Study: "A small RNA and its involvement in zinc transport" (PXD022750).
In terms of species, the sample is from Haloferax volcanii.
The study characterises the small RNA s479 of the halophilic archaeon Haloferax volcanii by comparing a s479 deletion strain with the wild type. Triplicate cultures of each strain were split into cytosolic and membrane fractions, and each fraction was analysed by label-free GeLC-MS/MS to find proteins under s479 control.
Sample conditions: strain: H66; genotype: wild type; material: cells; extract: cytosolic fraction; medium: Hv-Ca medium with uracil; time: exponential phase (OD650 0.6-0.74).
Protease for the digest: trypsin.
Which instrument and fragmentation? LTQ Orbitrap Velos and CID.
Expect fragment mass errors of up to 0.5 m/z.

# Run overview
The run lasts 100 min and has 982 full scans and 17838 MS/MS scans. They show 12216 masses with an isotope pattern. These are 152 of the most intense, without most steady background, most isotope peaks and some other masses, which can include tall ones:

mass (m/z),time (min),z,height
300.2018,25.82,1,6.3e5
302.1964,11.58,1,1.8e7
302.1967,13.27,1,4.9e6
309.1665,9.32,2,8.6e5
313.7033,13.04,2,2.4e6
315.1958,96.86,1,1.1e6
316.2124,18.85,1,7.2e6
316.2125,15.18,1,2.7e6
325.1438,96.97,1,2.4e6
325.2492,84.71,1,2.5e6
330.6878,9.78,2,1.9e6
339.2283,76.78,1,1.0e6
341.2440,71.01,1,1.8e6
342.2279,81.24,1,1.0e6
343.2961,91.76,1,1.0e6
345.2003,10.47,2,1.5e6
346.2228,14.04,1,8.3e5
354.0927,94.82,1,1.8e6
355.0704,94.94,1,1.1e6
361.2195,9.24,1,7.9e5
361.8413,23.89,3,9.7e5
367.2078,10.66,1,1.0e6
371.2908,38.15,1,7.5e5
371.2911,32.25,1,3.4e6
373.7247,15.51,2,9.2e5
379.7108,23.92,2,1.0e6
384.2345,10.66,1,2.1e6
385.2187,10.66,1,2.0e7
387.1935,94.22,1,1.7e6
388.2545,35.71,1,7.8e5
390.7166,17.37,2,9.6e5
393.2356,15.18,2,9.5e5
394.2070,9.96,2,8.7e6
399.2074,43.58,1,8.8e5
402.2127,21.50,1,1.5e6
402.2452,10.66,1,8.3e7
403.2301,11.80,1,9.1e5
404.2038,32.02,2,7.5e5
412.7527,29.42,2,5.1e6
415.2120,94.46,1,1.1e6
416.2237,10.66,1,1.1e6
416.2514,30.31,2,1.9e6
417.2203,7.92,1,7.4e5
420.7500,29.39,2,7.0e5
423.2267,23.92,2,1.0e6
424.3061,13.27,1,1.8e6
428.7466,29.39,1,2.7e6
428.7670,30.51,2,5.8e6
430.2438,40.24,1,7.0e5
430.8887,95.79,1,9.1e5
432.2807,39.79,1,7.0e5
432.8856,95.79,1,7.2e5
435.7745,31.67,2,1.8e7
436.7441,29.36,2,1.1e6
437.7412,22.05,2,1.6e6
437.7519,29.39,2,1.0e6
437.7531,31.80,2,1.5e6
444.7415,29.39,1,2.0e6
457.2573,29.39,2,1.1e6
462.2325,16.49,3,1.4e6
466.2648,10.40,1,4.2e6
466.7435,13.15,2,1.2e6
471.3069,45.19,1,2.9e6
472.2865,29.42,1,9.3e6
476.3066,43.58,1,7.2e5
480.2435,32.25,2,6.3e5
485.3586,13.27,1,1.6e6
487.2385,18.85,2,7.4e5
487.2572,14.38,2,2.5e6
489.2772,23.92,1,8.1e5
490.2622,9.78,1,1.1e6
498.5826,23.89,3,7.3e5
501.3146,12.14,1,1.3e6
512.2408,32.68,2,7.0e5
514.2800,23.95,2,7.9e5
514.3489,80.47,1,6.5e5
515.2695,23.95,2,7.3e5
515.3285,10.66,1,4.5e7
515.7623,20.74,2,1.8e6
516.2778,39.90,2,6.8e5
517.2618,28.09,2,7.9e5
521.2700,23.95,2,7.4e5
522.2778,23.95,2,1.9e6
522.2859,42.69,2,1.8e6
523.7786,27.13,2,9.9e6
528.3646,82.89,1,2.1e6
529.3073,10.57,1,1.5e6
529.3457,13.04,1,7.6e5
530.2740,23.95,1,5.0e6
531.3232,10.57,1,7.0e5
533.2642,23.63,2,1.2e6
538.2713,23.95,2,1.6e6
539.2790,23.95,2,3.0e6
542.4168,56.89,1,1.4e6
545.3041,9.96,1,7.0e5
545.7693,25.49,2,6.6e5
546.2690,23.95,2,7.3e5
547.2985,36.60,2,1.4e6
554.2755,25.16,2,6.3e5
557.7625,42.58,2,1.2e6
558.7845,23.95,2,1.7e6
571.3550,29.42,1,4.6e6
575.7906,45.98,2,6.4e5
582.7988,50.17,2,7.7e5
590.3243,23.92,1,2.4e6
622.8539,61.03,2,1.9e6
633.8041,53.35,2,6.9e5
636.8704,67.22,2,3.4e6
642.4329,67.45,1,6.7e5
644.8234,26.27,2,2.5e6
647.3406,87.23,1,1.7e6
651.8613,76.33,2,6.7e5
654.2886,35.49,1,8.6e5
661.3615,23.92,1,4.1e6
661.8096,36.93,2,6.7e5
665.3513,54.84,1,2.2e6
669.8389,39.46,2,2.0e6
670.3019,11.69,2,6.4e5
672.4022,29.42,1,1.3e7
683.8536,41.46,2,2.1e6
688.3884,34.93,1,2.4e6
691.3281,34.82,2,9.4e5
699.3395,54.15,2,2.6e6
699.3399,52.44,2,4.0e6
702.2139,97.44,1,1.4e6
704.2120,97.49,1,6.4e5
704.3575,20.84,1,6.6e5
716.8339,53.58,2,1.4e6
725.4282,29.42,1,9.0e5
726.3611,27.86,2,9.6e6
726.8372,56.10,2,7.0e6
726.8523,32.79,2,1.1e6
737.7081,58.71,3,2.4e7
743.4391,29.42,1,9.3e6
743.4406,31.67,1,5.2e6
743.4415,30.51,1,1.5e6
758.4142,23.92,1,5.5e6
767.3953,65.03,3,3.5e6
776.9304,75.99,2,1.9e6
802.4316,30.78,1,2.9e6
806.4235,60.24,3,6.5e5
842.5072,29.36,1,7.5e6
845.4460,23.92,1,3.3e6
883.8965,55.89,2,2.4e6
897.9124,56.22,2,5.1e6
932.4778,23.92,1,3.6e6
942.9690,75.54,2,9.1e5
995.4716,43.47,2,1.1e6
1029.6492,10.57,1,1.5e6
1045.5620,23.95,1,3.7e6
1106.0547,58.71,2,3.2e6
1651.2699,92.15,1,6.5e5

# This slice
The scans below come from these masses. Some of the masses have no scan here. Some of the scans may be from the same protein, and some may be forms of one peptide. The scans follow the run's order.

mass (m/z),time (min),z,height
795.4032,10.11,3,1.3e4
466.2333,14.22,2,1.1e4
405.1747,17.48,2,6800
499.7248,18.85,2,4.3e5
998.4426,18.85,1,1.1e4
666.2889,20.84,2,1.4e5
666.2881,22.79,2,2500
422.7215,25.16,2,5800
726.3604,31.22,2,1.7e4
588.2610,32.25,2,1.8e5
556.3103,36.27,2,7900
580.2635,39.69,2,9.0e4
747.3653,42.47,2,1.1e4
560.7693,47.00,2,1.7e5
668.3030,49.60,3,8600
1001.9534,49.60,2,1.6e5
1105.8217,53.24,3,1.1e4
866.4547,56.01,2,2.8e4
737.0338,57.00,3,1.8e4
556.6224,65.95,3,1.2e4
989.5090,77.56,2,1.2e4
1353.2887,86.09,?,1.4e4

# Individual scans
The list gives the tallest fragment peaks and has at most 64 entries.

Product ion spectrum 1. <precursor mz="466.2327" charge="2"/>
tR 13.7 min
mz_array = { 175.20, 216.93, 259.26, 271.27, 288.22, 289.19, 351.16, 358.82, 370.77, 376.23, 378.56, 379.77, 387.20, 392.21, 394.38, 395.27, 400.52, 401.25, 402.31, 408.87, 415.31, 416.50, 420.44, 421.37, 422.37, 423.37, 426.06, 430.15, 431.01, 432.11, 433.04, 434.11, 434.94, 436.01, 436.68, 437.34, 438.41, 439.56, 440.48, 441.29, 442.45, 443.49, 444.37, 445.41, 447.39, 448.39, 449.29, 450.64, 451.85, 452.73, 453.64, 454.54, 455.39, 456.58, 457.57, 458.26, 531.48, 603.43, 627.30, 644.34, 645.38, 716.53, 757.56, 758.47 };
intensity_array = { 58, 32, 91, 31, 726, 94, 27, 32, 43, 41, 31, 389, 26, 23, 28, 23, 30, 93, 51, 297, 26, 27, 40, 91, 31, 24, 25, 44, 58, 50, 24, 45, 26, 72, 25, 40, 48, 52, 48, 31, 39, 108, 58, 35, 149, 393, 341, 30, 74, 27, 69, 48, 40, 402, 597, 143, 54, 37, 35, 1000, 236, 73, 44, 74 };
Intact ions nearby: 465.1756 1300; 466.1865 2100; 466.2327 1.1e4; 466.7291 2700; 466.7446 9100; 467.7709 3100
Rank 1: REDQDLR
Conf.: leaning
From: Cytochrome bc complex cytochrome b subunit (FQA18_17560, A0A558G192), if the peptide is right
What each peak is: 175.20 = y1+, 271.27 = y2-NH3+, 288.22 = y2+, 401.25 = b3+, 457.57 = precursor-H2O++, 627.30 = b5-NH3+, 644.34 = b5+, 645.38 = b5+ isotope

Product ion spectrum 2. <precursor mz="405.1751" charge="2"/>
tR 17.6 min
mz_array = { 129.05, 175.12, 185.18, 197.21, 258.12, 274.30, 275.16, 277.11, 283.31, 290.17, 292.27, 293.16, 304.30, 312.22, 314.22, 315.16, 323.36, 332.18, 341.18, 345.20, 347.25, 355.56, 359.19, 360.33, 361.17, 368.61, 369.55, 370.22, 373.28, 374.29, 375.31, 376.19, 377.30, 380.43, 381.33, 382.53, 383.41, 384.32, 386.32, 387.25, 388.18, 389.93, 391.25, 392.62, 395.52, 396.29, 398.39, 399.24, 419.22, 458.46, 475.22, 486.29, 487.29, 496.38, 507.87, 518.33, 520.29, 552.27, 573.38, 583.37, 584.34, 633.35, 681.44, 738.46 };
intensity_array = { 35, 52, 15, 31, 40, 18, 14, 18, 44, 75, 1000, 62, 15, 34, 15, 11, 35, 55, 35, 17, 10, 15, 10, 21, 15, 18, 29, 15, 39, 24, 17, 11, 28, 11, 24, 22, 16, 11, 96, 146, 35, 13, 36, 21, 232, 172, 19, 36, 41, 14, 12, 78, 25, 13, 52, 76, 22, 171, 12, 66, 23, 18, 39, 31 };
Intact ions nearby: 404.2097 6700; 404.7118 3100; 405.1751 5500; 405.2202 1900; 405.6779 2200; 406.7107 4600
Rank 1: AGEFDDR
Conf.: fairly confident
From: A-type ATP synthase subunit C (atpC, Q48330)
What each peak is: 129.05 = b2+, 175.12 = y1+, 258.12 = b3+, 290.17 = y2+, 341.18 = y5++, 387.25 = b4-H2O+ or y3-H2O+, 520.29 = b5+, 552.27 = y4+, 681.44 = y5+, 738.46 = y6+

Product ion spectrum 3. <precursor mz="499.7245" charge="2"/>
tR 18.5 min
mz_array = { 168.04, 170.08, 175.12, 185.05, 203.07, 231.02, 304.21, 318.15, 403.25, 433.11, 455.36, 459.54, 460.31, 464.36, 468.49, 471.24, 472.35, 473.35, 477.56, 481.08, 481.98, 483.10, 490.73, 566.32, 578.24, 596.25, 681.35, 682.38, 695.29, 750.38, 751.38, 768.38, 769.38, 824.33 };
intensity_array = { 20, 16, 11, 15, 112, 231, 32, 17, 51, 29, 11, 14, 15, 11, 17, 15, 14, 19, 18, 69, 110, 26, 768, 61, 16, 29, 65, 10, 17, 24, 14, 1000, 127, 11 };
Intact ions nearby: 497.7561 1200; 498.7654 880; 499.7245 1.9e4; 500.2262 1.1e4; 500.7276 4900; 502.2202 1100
Rank 1: TESDYVER
Conf.: confident
From: Cytochrome bc complex cytochrome b subunit (FQA18_17560, A0A558G192)
What each peak is: 175.12 = y1+, 203.07 = a2+, 231.02 = b2+, 304.21 = y2+, 403.25 = y3+, 433.11 = b4+, 490.73 = precursor-H2O++, 566.32 = y4+, 596.25 = b5+, 681.35 = y5+, 682.38 = y5+ isotope, 695.29 = b6+, 750.38 = y6-H2O+, 768.38 = y6+, 769.38 = y6+ isotope, 824.33 = b7+

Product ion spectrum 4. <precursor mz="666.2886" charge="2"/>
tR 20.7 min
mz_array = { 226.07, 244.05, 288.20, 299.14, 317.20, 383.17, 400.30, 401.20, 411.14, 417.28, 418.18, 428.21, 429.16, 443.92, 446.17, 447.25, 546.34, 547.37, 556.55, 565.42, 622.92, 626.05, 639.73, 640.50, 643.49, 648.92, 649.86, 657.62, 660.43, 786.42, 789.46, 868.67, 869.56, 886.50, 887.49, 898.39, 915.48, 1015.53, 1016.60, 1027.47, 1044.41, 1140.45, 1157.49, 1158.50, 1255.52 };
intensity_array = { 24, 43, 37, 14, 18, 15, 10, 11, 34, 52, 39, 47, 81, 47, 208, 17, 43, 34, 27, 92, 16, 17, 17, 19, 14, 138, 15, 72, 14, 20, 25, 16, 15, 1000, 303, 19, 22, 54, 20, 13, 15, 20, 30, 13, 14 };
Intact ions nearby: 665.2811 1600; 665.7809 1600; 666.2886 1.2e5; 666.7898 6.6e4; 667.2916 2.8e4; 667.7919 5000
Rank 1: SDNEPENEEIR
Conf.: confident
From: Cytochrome bc complex cytochrome b subunit (FQA18_17560, A0A558G192)
What each peak is: 288.20 = y2+, 417.28 = y3+, 428.21 = b4-H2O+, 429.16 = b4-NH3+, 443.92 = y7++, 446.17 = b4+, 447.25 = b4+ isotope, 546.34 = y4+, 565.42 = y9++, 789.46 = y6+, 886.50 = y7+, 887.49 = y7+ isotope, 915.48 = b8+, 1015.53 = y8+, 1016.60 = y8+ isotope, 1044.41 = b9+, 1157.49 = b10+, 1158.50 = b10+ isotope

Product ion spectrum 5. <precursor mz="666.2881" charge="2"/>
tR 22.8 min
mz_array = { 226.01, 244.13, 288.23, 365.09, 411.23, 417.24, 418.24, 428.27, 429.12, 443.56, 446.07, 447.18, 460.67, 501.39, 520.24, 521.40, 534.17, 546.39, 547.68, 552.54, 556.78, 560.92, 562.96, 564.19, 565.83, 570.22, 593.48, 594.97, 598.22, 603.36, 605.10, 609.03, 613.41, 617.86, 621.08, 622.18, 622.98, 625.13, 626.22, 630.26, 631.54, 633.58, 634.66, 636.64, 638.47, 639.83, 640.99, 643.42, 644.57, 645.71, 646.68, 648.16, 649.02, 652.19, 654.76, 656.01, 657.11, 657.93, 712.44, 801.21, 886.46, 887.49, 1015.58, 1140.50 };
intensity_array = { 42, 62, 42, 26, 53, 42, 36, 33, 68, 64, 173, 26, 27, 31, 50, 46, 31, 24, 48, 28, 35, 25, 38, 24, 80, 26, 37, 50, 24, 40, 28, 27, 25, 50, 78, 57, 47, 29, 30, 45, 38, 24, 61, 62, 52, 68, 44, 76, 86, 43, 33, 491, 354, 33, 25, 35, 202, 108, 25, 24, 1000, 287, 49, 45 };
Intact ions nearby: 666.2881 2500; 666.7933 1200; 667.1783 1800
The same precursor as scan 4, but 2 min later. Recurring here: that scan's b4+, y2+, y3+, y4+, y7+ and y8+.
Rank 1: SDNEPENEEIR
Conf.: confident
From: Cytochrome bc complex cytochrome b subunit (FQA18_17560, A0A558G192)
What each peak is: 288.23 = y2+, 417.24 = y3+, 428.27 = b4-H2O+, 429.12 = b4-NH3+, 446.07 = b4+, 447.18 = b4+ isotope, 546.39 = y4+, 643.42 = y5-NH3+, 657.11 = precursor-H2O++, 886.46 = y7+, 887.49 = y7+ isotope, 1015.58 = y8+, 1140.50 = b10-NH3+

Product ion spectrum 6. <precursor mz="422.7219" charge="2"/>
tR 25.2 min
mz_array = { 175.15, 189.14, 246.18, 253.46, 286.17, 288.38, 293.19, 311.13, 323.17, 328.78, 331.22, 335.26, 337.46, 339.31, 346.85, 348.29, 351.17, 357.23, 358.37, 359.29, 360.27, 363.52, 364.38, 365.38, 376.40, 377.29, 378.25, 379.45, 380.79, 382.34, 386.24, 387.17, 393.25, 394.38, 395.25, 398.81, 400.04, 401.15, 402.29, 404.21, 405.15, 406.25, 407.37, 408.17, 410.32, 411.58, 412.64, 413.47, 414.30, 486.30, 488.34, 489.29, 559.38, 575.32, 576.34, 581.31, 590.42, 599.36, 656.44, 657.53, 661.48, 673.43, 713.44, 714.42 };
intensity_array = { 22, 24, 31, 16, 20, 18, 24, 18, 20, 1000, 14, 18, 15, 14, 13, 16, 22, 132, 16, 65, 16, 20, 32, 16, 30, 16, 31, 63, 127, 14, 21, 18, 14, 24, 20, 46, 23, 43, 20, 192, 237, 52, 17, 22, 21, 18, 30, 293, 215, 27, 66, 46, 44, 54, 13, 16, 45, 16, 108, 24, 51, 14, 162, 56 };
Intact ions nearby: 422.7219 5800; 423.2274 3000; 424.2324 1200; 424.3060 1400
Rank 1: MGPAEIAR
Conf.: confident
From: A-type ATP synthase subunit C (atpC, Q48330)
What each peak is: 175.15 = y1+, 189.14 = b2+, 246.18 = y2+, 286.17 = b3+, 328.78 = y6++, 357.23 = b4+, 358.37 = b4+ isotope, 359.29 = y3+, 360.27 = y3+ isotope, 413.47 = precursor-H2O++, 486.30 = b5+, 488.34 = y4+, 559.38 = y5+, 656.44 = y6+, 657.53 = y6+ isotope, 713.44 = y7+, 714.42 = y7+ isotope

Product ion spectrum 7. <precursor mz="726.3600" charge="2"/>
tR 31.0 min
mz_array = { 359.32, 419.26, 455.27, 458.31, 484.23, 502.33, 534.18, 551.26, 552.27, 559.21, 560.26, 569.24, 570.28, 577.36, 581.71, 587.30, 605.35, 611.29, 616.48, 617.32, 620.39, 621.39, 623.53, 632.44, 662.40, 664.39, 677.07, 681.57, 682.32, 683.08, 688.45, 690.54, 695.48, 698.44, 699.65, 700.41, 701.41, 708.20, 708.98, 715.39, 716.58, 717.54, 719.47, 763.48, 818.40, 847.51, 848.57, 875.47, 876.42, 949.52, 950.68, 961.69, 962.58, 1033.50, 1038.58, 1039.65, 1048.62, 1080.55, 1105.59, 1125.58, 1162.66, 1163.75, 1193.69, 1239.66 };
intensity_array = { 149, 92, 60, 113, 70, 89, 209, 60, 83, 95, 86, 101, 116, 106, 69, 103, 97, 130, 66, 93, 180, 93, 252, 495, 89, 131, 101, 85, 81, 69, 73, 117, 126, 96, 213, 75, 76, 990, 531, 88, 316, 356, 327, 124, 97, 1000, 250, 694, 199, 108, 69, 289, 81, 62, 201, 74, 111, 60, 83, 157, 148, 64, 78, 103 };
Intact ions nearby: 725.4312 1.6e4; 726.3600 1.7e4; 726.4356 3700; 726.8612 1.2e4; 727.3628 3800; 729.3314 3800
Rank 1: STTGGSNPEYVIAR
Conf.: confident
From: A-type ATP synthase subunit C (atpC, Q48330)
What each peak is: 359.32 = y3+, 458.31 = y4+, 581.71 = y11++, 587.30 = b7-H2O+, 605.35 = b7+, 632.44 = y12++, 717.54 = precursor-H2O++, 847.51 = y7+, 848.57 = y7+ isotope, 961.69 = y8+, 962.58 = y8+ isotope, 1048.62 = y9+, 1105.59 = y10+, 1162.66 = y11+, 1163.75 = y11+ isotope

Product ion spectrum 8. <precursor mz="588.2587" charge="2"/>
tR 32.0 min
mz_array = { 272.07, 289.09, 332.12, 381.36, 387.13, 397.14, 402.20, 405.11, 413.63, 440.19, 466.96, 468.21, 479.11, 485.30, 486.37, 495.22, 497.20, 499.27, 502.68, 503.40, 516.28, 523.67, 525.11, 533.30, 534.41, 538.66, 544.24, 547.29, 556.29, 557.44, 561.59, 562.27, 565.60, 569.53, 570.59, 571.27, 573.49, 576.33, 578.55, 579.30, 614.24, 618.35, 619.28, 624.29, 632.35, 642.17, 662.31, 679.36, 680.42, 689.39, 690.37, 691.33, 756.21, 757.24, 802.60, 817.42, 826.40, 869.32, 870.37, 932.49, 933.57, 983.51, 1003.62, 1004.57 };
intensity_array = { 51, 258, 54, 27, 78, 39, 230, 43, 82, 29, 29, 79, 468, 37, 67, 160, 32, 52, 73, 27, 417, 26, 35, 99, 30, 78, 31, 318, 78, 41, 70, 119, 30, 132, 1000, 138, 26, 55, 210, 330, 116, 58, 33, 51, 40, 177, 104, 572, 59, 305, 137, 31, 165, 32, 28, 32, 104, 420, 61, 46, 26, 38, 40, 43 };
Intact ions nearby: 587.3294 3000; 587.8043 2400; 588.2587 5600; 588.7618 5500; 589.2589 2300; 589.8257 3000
Rank 1: EGYM(+15.99)YNLNR
Conf.: confident
From: Cytochrome bc complex cytochrome b subunit (FQA18_17560, A0A558G192)
What each peak is: 289.09 = y2+, 332.12 = b3-H2O+, 402.20 = y3+, 413.63 = y6++, 479.11 = b4-H2O+, 495.22 = y7++, 497.20 = b4+, 499.27 = y4-NH3+, 516.28 = y4+, 579.30 = precursor-H2O++, 642.17 = b5-H2O+, 662.31 = y5-NH3+, 679.36 = y5+, 680.42 = y5+ isotope, 756.21 = b6-H2O+, 826.40 = y6+, 869.32 = b7-H2O+

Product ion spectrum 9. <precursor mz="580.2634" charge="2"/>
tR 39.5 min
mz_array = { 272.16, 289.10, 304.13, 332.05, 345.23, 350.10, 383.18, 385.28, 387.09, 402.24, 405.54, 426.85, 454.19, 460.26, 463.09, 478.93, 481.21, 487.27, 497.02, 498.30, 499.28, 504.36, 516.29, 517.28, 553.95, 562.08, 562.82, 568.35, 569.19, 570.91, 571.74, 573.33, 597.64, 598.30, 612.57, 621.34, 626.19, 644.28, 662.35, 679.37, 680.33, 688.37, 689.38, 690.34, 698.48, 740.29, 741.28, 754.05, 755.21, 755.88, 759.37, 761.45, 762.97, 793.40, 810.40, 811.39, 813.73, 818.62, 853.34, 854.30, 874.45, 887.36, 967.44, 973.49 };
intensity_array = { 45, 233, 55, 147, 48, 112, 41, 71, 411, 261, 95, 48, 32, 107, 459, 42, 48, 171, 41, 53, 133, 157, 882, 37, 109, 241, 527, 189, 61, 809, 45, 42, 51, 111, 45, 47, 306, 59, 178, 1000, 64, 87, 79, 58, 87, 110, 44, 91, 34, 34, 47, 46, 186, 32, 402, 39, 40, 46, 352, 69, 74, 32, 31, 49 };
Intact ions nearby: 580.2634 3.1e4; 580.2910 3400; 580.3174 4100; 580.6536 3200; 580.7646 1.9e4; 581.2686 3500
Against scan 8, this peptide measures about 15.99 Da lighter. The peaks in common include scan 8's y2+, y3+, y4+ and y5+. Shifted by that mass, divided by the ion's charge: scan 8's b4+ to 481.21, y6+ to 810.40, y7++ to 487.27.
Rank 1: EGYMYNLNR
Conf.: confident
From: Cytochrome bc complex cytochrome b subunit (FQA18_17560, A0A558G192)
What each peak is: 272.16 = y2-NH3+, 289.10 = y2+, 332.05 = b3-H2O+, 350.10 = b3+, 385.28 = y3-NH3+, 402.24 = y3+, 463.09 = b4-H2O+, 481.21 = b4+, 487.27 = y7++, 498.30 = y4-H2O+, 499.28 = y4-NH3+, 516.29 = y4+, 517.28 = y4+ isotope, 570.91 = precursor-H2O++, 626.19 = b5-H2O+, 644.28 = b5+, 662.35 = y5-NH3+, 679.37 = y5+, 680.33 = y5+ isotope, 740.29 = b6-H2O+, 793.40 = y6-NH3+, 810.40 = y6+, 811.39 = y6+ isotope, 853.34 = b7-H2O+, 967.44 = b8-H2O+, 973.49 = y7+

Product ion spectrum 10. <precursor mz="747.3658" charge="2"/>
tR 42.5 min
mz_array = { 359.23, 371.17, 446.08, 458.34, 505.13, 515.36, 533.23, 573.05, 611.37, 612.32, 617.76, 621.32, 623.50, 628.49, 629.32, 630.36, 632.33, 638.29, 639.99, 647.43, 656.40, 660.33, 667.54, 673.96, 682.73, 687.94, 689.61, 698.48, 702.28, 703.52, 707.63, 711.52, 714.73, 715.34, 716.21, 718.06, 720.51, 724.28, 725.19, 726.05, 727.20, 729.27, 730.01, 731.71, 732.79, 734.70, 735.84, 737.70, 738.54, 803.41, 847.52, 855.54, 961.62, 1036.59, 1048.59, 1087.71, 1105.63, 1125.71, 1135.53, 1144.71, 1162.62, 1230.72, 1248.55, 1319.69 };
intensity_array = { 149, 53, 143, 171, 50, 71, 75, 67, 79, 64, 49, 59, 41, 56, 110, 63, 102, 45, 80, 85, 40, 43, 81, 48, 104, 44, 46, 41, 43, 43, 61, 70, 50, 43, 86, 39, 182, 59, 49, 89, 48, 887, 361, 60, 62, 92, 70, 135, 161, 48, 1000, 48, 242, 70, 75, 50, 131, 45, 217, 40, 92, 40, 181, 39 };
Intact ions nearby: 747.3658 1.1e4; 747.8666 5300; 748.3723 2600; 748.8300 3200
Against scan 7, this peptide measures about 42.01 Da heavier. The peaks in common include scan 7's y3+, y4+, y7+, y8+, y9+, y10+, y11+ and y12++. Moved by the same mass: that scan's b7+ to 647.43.
Rank 1: (+42.01)-STTGGSNPEYVIAR
Conf.: confident
From: A-type ATP synthase subunit C (atpC, Q48330)
What each peak is: 359.23 = y3+, 371.17 = b4-H2O+, 446.08 = b5+, 458.34 = y4+, 515.36 = b6-H2O+, 533.23 = b6+, 621.32 = y5+, 629.32 = b7-H2O+, 632.33 = y12++, 647.43 = b7+, 682.73 = y13++, 738.54 = precursor-H2O++, 847.52 = y7+, 961.62 = y8+, 1036.59 = b10+, 1048.59 = y9+, 1105.63 = y10+, 1135.53 = b11+, 1162.62 = y11+, 1230.72 = b12-H2O+, 1248.55 = b12+, 1319.69 = b13+

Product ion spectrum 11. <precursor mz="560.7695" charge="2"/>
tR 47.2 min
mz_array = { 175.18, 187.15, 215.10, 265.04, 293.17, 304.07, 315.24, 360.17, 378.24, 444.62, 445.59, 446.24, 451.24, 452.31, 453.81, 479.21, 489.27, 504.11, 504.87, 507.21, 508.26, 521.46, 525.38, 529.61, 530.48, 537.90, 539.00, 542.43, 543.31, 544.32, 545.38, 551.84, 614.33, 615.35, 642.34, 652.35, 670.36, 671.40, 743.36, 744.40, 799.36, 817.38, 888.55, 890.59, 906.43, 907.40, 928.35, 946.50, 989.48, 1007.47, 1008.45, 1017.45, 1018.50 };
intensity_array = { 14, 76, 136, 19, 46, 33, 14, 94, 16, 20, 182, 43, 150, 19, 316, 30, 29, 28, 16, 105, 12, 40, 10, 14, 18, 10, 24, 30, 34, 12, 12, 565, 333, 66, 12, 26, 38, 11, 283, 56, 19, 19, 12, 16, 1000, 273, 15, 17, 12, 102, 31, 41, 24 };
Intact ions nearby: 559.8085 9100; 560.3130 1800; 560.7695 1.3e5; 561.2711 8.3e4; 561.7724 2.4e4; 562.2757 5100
Rank 1: LTYEYFER
Conf.: confident
From: Cytochrome bc complex cytochrome b subunit (FQA18_17560, A0A558G192)
What each peak is: 175.18 = y1+, 187.15 = a2+, 215.10 = b2+, 304.07 = y2+, 360.17 = b3-H2O+, 451.24 = y3+, 452.31 = y3+ isotope, 453.81 = y6++, 479.21 = a4+, 489.27 = b4-H2O+, 507.21 = b4+, 508.26 = b4+ isotope, 551.84 = precursor-H2O++, 614.33 = y4+, 615.35 = y4+ isotope, 652.35 = b5-H2O+, 670.36 = b5+, 671.40 = b5+ isotope, 743.36 = y5+, 744.40 = y5+ isotope, 817.38 = b6+, 906.43 = y6+, 907.40 = y6+ isotope, 1007.47 = y7+, 1008.45 = y7+ isotope

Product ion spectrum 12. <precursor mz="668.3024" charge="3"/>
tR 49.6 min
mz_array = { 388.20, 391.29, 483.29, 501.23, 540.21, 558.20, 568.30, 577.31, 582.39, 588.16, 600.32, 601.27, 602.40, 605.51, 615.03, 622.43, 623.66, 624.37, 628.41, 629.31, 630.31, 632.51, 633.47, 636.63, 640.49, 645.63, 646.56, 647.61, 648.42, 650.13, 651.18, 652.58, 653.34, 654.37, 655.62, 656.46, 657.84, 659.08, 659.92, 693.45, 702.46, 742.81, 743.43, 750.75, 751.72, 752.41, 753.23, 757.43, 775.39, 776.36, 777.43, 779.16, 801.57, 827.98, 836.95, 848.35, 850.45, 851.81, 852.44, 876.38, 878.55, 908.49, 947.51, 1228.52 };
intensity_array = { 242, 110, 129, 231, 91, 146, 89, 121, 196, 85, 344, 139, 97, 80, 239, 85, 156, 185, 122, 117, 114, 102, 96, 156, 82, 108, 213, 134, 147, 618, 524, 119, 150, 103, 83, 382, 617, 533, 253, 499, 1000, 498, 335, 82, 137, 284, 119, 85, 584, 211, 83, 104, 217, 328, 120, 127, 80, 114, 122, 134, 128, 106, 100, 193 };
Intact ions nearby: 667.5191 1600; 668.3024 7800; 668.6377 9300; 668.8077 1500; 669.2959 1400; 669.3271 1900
Rank 1: SDGAGIVAPDDETPTWSER
Conf.: fairly confident
From: Cytochrome bc complex cytochrome b subunit (FQA18_17560, A0A558G192)
What each peak is: 388.20 = b5+, 391.29 = y3+, 501.23 = b6+, 577.31 = y4+, 600.32 = b7+, 601.27 = b7+ isotope, 605.51 = b13-H2O++, 615.03 = b13++, 653.34 = b8-H2O+, 657.84 = y11-H2O++, 693.45 = y12-H2O++, 702.46 = y12++, 775.39 = y6+, 776.36 = y6+ isotope, 836.95 = y15++, 850.45 = b17++, 876.38 = y7+, 1228.52 = b13+

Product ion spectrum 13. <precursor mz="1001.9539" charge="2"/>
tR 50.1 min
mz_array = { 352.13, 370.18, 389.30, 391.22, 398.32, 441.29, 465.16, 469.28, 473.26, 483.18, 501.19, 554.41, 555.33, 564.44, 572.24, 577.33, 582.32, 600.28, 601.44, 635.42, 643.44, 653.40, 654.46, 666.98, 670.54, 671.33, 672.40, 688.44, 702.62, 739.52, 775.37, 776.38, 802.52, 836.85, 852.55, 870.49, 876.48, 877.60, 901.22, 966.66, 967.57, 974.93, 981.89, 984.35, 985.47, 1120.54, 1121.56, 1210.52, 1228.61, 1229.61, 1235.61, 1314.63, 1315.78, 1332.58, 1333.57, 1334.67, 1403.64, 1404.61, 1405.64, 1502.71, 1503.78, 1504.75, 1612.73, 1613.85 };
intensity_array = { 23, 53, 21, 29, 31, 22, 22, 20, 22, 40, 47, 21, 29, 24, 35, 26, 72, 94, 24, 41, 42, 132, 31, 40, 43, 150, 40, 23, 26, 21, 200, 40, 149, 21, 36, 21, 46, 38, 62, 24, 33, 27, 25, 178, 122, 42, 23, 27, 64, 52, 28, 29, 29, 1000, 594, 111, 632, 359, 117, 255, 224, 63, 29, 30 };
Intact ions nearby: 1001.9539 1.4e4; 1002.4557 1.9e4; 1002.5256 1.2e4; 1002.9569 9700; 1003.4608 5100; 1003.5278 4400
The same neutral mass as scan 12, at another charge. Shared peaks include that scan's b6+, b7+, b13+, y3+, y4+, y6+ and y7+.
Rank 1: SDGAGIVAPDDETPTWSER
Conf.: confident
From: Cytochrome bc complex cytochrome b subunit (FQA18_17560, A0A558G192)
What each peak is: 370.18 = b5-H2O+, 391.22 = y3+, 473.26 = a6+, 483.18 = b6-H2O+, 501.19 = b6+, 572.24 = a7+, 577.33 = y4+, 582.32 = b7-H2O+, 600.28 = b7+, 601.44 = b7+ isotope, 643.44 = a8+, 653.40 = b8-H2O+, 654.46 = b8-H2O+ isotope, 666.98 = y11++, 671.33 = b8+, 672.40 = b8+ isotope, 775.37 = y6+, 776.38 = y6+ isotope, 876.48 = y7+, 1120.54 = y9+, 1121.56 = y9+ isotope, 1210.52 = b13-H2O+, 1228.61 = b13+, 1229.61 = b13+ isotope, 1235.61 = y10+, 1314.63 = y11-H2O+, 1315.78 = y11-H2O+ isotope, 1332.58 = y11+, 1333.57 = y11+ isotope, 1403.64 = y12+, 1404.61 = y12+ isotope, 1502.71 = y13+, 1503.78 = y13+ isotope, 1612.73 = b16+, 1613.85 = b16+ isotope

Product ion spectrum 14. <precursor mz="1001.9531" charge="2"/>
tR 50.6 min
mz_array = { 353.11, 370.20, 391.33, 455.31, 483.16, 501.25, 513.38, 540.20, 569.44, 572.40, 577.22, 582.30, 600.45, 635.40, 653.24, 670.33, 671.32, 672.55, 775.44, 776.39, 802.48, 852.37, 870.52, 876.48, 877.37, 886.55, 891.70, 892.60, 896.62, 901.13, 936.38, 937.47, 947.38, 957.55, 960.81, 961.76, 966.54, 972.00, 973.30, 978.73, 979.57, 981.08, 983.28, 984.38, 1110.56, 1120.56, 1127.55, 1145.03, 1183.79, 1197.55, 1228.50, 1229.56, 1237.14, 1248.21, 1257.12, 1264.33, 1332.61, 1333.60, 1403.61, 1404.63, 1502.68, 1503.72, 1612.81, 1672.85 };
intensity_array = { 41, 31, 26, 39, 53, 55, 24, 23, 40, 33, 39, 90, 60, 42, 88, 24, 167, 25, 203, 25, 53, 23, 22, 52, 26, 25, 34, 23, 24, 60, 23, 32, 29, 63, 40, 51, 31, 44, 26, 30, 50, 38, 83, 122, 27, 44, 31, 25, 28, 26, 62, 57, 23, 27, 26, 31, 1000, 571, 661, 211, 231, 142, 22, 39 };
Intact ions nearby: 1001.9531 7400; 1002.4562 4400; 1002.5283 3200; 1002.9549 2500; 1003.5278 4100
The same precursor as scan 13 and at about the same time. Recurring here: scan 13's y3+, y4+, y6+, y7+, y9+, y11+, y12+ and y13+.
Rank 1: SDGAGIVAPDDETPTWSER
Conf.: confident
From: Cytochrome bc complex cytochrome b subunit (FQA18_17560, A0A558G192)
What each peak is: 370.20 = b5-H2O+, 391.33 = y3+, 483.16 = b6-H2O+, 501.25 = b6+, 572.40 = a7+, 577.22 = y4+, 582.30 = b7-H2O+, 600.45 = b7+, 653.24 = b8-H2O+, 671.32 = b8+, 775.44 = y6+, 776.39 = y6+ isotope, 876.48 = y7+, 877.37 = y7+ isotope, 901.13 = y17++, 1120.56 = y9+, 1127.55 = b12+, 1228.50 = b13+, 1229.56 = b13+ isotope, 1332.61 = y11+, 1333.60 = y11+ isotope, 1403.61 = y12+, 1404.63 = y12+ isotope, 1502.68 = y13+, 1503.72 = y13+ isotope, 1612.81 = b16+, 1672.85 = y15+

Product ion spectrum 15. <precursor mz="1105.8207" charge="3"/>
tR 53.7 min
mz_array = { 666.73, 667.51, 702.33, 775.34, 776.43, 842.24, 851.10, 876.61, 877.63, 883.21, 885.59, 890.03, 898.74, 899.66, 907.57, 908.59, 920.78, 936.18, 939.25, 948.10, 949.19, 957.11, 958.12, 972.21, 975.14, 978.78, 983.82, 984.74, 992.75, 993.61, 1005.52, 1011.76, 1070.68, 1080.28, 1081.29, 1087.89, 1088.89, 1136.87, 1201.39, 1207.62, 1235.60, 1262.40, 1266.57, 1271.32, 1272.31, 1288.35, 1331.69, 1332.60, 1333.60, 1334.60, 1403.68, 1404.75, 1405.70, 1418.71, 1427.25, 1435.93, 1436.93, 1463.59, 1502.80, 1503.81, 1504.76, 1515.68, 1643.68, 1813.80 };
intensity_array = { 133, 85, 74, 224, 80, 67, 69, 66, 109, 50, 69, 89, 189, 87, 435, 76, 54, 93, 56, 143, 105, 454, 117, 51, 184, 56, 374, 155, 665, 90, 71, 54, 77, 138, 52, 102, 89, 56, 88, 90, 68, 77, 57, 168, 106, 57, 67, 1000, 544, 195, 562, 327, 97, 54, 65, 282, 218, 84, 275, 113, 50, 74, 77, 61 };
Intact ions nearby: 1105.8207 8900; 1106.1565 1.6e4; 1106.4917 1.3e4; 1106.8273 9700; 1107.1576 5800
Relative to scan 13, this peptide measures about 1312.55 Da heavier. Shared peaks include that scan's y6+, y7+, y10+, y11+, y11++, y12+ and y13+. Moved by the same mass: scan 13's b6+ to 1813.80 (b17+ here).
Rank 1: SDNEPENEEIRSDGAGIVAPDDETPTWSER
Conf.: confident
From: Cytochrome bc complex cytochrome b subunit (FQA18_17560, A0A558G192)
What each peak is: 666.73 = y11++, 702.33 = y12++, 775.34 = y6+, 776.43 = y6+ isotope, 851.10 = b16++, 876.61 = y7+, 907.57 = b17++, 948.10 = b18-H2O++, 957.11 = b18++, 983.82 = b19-H2O++, 992.75 = b19++, 1005.52 = y8+, 1080.28 = y20++, 1136.87 = y21++, 1201.39 = y22++, 1235.60 = y10+, 1271.32 = b24++, 1332.60 = y11+, 1333.60 = y11+ isotope, 1403.68 = y12+, 1404.75 = y12+ isotope, 1435.93 = y26++, 1463.59 = b27++, 1502.80 = y13+, 1503.81 = y13+ isotope, 1515.68 = b13+, 1643.68 = b15+, 1813.80 = b17+

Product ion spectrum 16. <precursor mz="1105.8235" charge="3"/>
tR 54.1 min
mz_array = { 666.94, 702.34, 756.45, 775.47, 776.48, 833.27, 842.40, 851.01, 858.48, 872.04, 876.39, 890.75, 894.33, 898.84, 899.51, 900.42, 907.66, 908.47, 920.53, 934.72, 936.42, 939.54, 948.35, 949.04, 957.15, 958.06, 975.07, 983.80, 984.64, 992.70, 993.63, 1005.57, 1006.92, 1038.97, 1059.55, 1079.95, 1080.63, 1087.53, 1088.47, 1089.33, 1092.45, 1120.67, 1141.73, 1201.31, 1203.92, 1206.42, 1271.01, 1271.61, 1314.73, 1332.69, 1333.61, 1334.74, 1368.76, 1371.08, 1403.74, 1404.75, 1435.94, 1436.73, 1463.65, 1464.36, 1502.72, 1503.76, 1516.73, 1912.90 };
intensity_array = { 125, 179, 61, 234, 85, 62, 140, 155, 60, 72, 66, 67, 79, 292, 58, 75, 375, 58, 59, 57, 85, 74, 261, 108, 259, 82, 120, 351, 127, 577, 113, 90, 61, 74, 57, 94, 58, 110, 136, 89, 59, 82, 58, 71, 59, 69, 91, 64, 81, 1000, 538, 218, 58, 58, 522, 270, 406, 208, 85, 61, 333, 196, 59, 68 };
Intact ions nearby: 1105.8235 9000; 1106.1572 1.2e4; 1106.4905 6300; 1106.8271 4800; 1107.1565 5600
Same precursor as scan 15 and at about the same time. Shared peaks include scan 15's y11+, y11++, y12+, y12++, y13+, y20++, y22++ and y26++.
Rank 1: SDNEPENEEIRSDGAGIVAPDDETPTWSER
Conf.: fairly confident
From: Cytochrome bc complex cytochrome b subunit (FQA18_17560, A0A558G192)
What each peak is: 666.94 = y11++, 702.34 = y12++, 775.47 = y6+, 776.48 = y6+ isotope, 851.01 = b16++, 858.48 = y7-H2O+, 898.84 = b17-H2O++ or b17-NH3++, 907.66 = b17++, 957.15 = b18++, 983.80 = b19-H2O++, 992.70 = b19++, 1005.57 = y8+, 1079.95 = y20++, 1120.67 = y9+, 1201.31 = y22++, 1271.01 = b24++, 1314.73 = y11-H2O+, 1332.69 = y11+, 1333.61 = y11+ isotope, 1403.74 = y12+, 1404.75 = y12+ isotope, 1435.94 = y26++, 1502.72 = y13+, 1503.76 = y13+ isotope, 1912.90 = b18+

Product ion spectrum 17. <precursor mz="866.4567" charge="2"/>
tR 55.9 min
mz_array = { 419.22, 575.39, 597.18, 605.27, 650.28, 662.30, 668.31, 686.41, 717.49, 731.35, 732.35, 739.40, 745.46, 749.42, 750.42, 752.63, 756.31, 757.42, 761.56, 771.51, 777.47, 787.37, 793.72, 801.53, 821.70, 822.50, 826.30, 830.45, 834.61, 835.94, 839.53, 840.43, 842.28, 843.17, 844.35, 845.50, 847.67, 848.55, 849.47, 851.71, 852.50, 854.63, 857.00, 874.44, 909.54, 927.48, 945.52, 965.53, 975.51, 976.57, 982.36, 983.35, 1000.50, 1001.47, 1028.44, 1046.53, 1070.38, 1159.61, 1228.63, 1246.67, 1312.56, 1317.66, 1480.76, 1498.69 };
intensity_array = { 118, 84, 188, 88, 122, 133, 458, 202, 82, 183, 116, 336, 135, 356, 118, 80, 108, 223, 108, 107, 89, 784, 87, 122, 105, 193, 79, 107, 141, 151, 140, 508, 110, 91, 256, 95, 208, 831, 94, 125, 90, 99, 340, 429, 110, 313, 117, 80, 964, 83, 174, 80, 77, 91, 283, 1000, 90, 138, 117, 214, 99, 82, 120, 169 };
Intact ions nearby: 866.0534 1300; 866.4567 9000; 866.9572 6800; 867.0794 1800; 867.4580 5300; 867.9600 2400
Rank 1: ATELASLATSPDELVSK
Conf.: confident
From: A-type ATP synthase subunit C (atpC, Q48330)
What each peak is: 575.39 = y5+, 668.31 = b7-H2O+, 686.41 = b7+, 739.40 = b8-H2O+, 757.42 = b8+, 787.37 = y7+, 830.45 = a9+, 840.43 = b9-H2O+, 857.00 = precursor-H2O++, 874.44 = y8+, 927.48 = b10-H2O+, 945.52 = b10+, 975.51 = y9+, 976.57 = y9+ isotope, 1046.53 = y10+, 1159.61 = y11+, 1228.63 = y12-H2O+, 1246.67 = y12+, 1317.66 = y13+, 1480.76 = b15-H2O+, 1498.69 = b15+

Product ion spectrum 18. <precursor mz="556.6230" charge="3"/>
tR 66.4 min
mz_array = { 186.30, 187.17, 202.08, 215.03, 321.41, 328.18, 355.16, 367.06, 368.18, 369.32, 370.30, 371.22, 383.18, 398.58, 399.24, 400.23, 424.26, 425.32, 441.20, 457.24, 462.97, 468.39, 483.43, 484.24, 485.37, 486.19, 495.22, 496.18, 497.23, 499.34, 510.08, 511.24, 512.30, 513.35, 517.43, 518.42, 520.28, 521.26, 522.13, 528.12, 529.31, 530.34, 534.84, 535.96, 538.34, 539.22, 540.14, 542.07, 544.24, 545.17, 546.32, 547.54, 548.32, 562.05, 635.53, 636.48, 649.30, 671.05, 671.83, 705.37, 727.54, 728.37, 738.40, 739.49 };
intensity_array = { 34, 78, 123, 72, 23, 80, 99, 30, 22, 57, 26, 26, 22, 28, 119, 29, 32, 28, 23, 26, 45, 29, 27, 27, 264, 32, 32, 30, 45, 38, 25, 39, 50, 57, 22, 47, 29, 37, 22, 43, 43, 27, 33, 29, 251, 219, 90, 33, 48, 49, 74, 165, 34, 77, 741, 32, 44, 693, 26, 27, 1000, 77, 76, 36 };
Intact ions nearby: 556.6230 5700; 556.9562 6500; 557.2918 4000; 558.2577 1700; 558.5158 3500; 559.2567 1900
Rank 1: DVLAFPTWPHETVR
Conf.: confident
From: Cytochrome bc complex cytochrome b subunit (FQA18_17560, A0A558G192)
What each peak is: 215.03 = b2+, 328.18 = b3+, 399.24 = b4+, 400.23 = b4+ isotope, 485.37 = y12+++, 546.32 = b5+, 635.53 = y10++, 671.05 = y11++, 727.54 = y12++, 738.40 = y6+, 739.49 = y6+ isotope

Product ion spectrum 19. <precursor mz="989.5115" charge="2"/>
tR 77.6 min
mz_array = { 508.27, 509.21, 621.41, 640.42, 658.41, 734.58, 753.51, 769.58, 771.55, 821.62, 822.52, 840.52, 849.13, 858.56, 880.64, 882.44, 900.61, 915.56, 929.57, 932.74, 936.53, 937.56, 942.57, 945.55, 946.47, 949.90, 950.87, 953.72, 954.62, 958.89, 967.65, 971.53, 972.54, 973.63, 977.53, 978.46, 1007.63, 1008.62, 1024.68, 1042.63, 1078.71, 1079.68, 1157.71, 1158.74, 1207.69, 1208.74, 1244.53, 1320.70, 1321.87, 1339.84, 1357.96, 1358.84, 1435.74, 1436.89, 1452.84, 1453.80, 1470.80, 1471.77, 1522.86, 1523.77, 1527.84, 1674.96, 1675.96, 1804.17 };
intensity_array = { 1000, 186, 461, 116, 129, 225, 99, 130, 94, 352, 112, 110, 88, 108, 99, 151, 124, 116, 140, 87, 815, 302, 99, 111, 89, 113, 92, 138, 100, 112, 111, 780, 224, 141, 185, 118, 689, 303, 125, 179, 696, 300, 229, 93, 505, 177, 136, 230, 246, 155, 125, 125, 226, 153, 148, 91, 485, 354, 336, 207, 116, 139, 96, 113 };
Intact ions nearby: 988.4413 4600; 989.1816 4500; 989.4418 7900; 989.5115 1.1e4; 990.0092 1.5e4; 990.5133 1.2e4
Rank 1: LSAALSDLEAADSLIGFER
Conf.: confident
From: A-type ATP synthase subunit C (atpC, Q48330)
What each peak is: 508.27 = y4+, 509.21 = y4+ isotope, 621.41 = y5+, 640.42 = b7-H2O+, 658.41 = b7+, 734.58 = y6+, 753.51 = b8-H2O+, 771.55 = b8+, 821.62 = y7+, 822.52 = y7+ isotope, 882.44 = b9-H2O+, 900.61 = b9+, 936.53 = y8+, 937.56 = y8+ isotope, 953.72 = b10-H2O+, 954.62 = b10-H2O+ isotope, 971.53 = b10+, 972.54 = b10+ isotope, 1007.63 = y9+, 1008.62 = y9+ isotope, 1024.68 = b11-H2O+, 1042.63 = b11+, 1078.71 = y10+, 1079.68 = y10+ isotope, 1157.71 = b12+, 1158.74 = b12+ isotope, 1207.69 = y11+, 1208.74 = y11+ isotope, 1244.53 = b13+, 1320.70 = y12+, 1339.84 = b14-H2O+, 1357.96 = b14+, 1358.84 = b14+ isotope, 1435.74 = y13+, 1436.89 = y13+ isotope, 1452.84 = b15-H2O+, 1453.80 = b15-H2O+ isotope, 1470.80 = b15+, 1471.77 = b15+ isotope, 1522.86 = y14+, 1523.77 = y14+ isotope, 1527.84 = b16+, 1674.96 = b17+, 1675.96 = b17+ isotope, 1804.17 = b18+

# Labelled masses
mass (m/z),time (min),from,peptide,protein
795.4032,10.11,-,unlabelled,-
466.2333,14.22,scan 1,REDQDLR (uncertain),"Cytochrome bc complex cytochrome b subunit (A0A558G192), if the peptide is right"
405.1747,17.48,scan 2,AGEFDDR,atpC
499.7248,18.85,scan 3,TESDYVER,Cytochrome bc complex cytochrome b subunit (A0A558G192)
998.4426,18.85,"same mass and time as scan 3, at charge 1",TESDYVER,Cytochrome bc complex cytochrome b subunit (A0A558G192)
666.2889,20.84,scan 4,SDNEPENEEIR,Cytochrome bc complex cytochrome b subunit (A0A558G192)
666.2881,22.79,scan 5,SDNEPENEEIR,Cytochrome bc complex cytochrome b subunit (A0A558G192)
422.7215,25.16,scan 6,MGPAEIAR,atpC
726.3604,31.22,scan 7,STTGGSNPEYVIAR,atpC
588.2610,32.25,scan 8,EGYM(+15.99)YNLNR,Cytochrome bc complex cytochrome b subunit (A0A558G192)
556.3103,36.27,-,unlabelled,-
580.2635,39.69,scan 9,EGYMYNLNR,Cytochrome bc complex cytochrome b subunit (A0A558G192)
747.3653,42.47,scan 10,(+42.01)-STTGGSNPEYVIAR,atpC
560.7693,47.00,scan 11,LTYEYFER,Cytochrome bc complex cytochrome b subunit (A0A558G192)
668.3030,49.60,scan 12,SDGAGIVAPDDETPTWSER,Cytochrome bc complex cytochrome b subunit (A0A558G192)
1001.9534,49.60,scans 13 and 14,SDGAGIVAPDDETPTWSER,Cytochrome bc complex cytochrome b subunit (A0A558G192)
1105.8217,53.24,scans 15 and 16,SDNEPENEEIRSDGAGIVAPDDETPTWSER,Cytochrome bc complex cytochrome b subunit (A0A558G192)
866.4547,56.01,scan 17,ATELASLATSPDELVSK,atpC
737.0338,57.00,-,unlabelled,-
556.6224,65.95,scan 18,DVLAFPTWPHETVR,Cytochrome bc complex cytochrome b subunit (A0A558G192)
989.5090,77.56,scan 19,LSAALSDLEAADSLIGFER,atpC
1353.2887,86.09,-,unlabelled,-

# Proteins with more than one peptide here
- Scans 2, 6, 7, 10, 17 and 19: 5 peptides of A-type ATP synthase subunit C (atpC, Q48330). These scans cover residues 2-15, 35-42, 128-134, 243-259 and 269-287 of its 348 residues.
- Scans 3, 4, 5, 8, 9, 11, 12, 13, 14, 15, 16 and 18: 7 peptides of Cytochrome bc complex cytochrome b subunit (FQA18_17560, A0A558G192). These scans cover residues 2-31, 41-48, 58-79 and 237-245 of its 254 residues. Scan 1 may belong here too.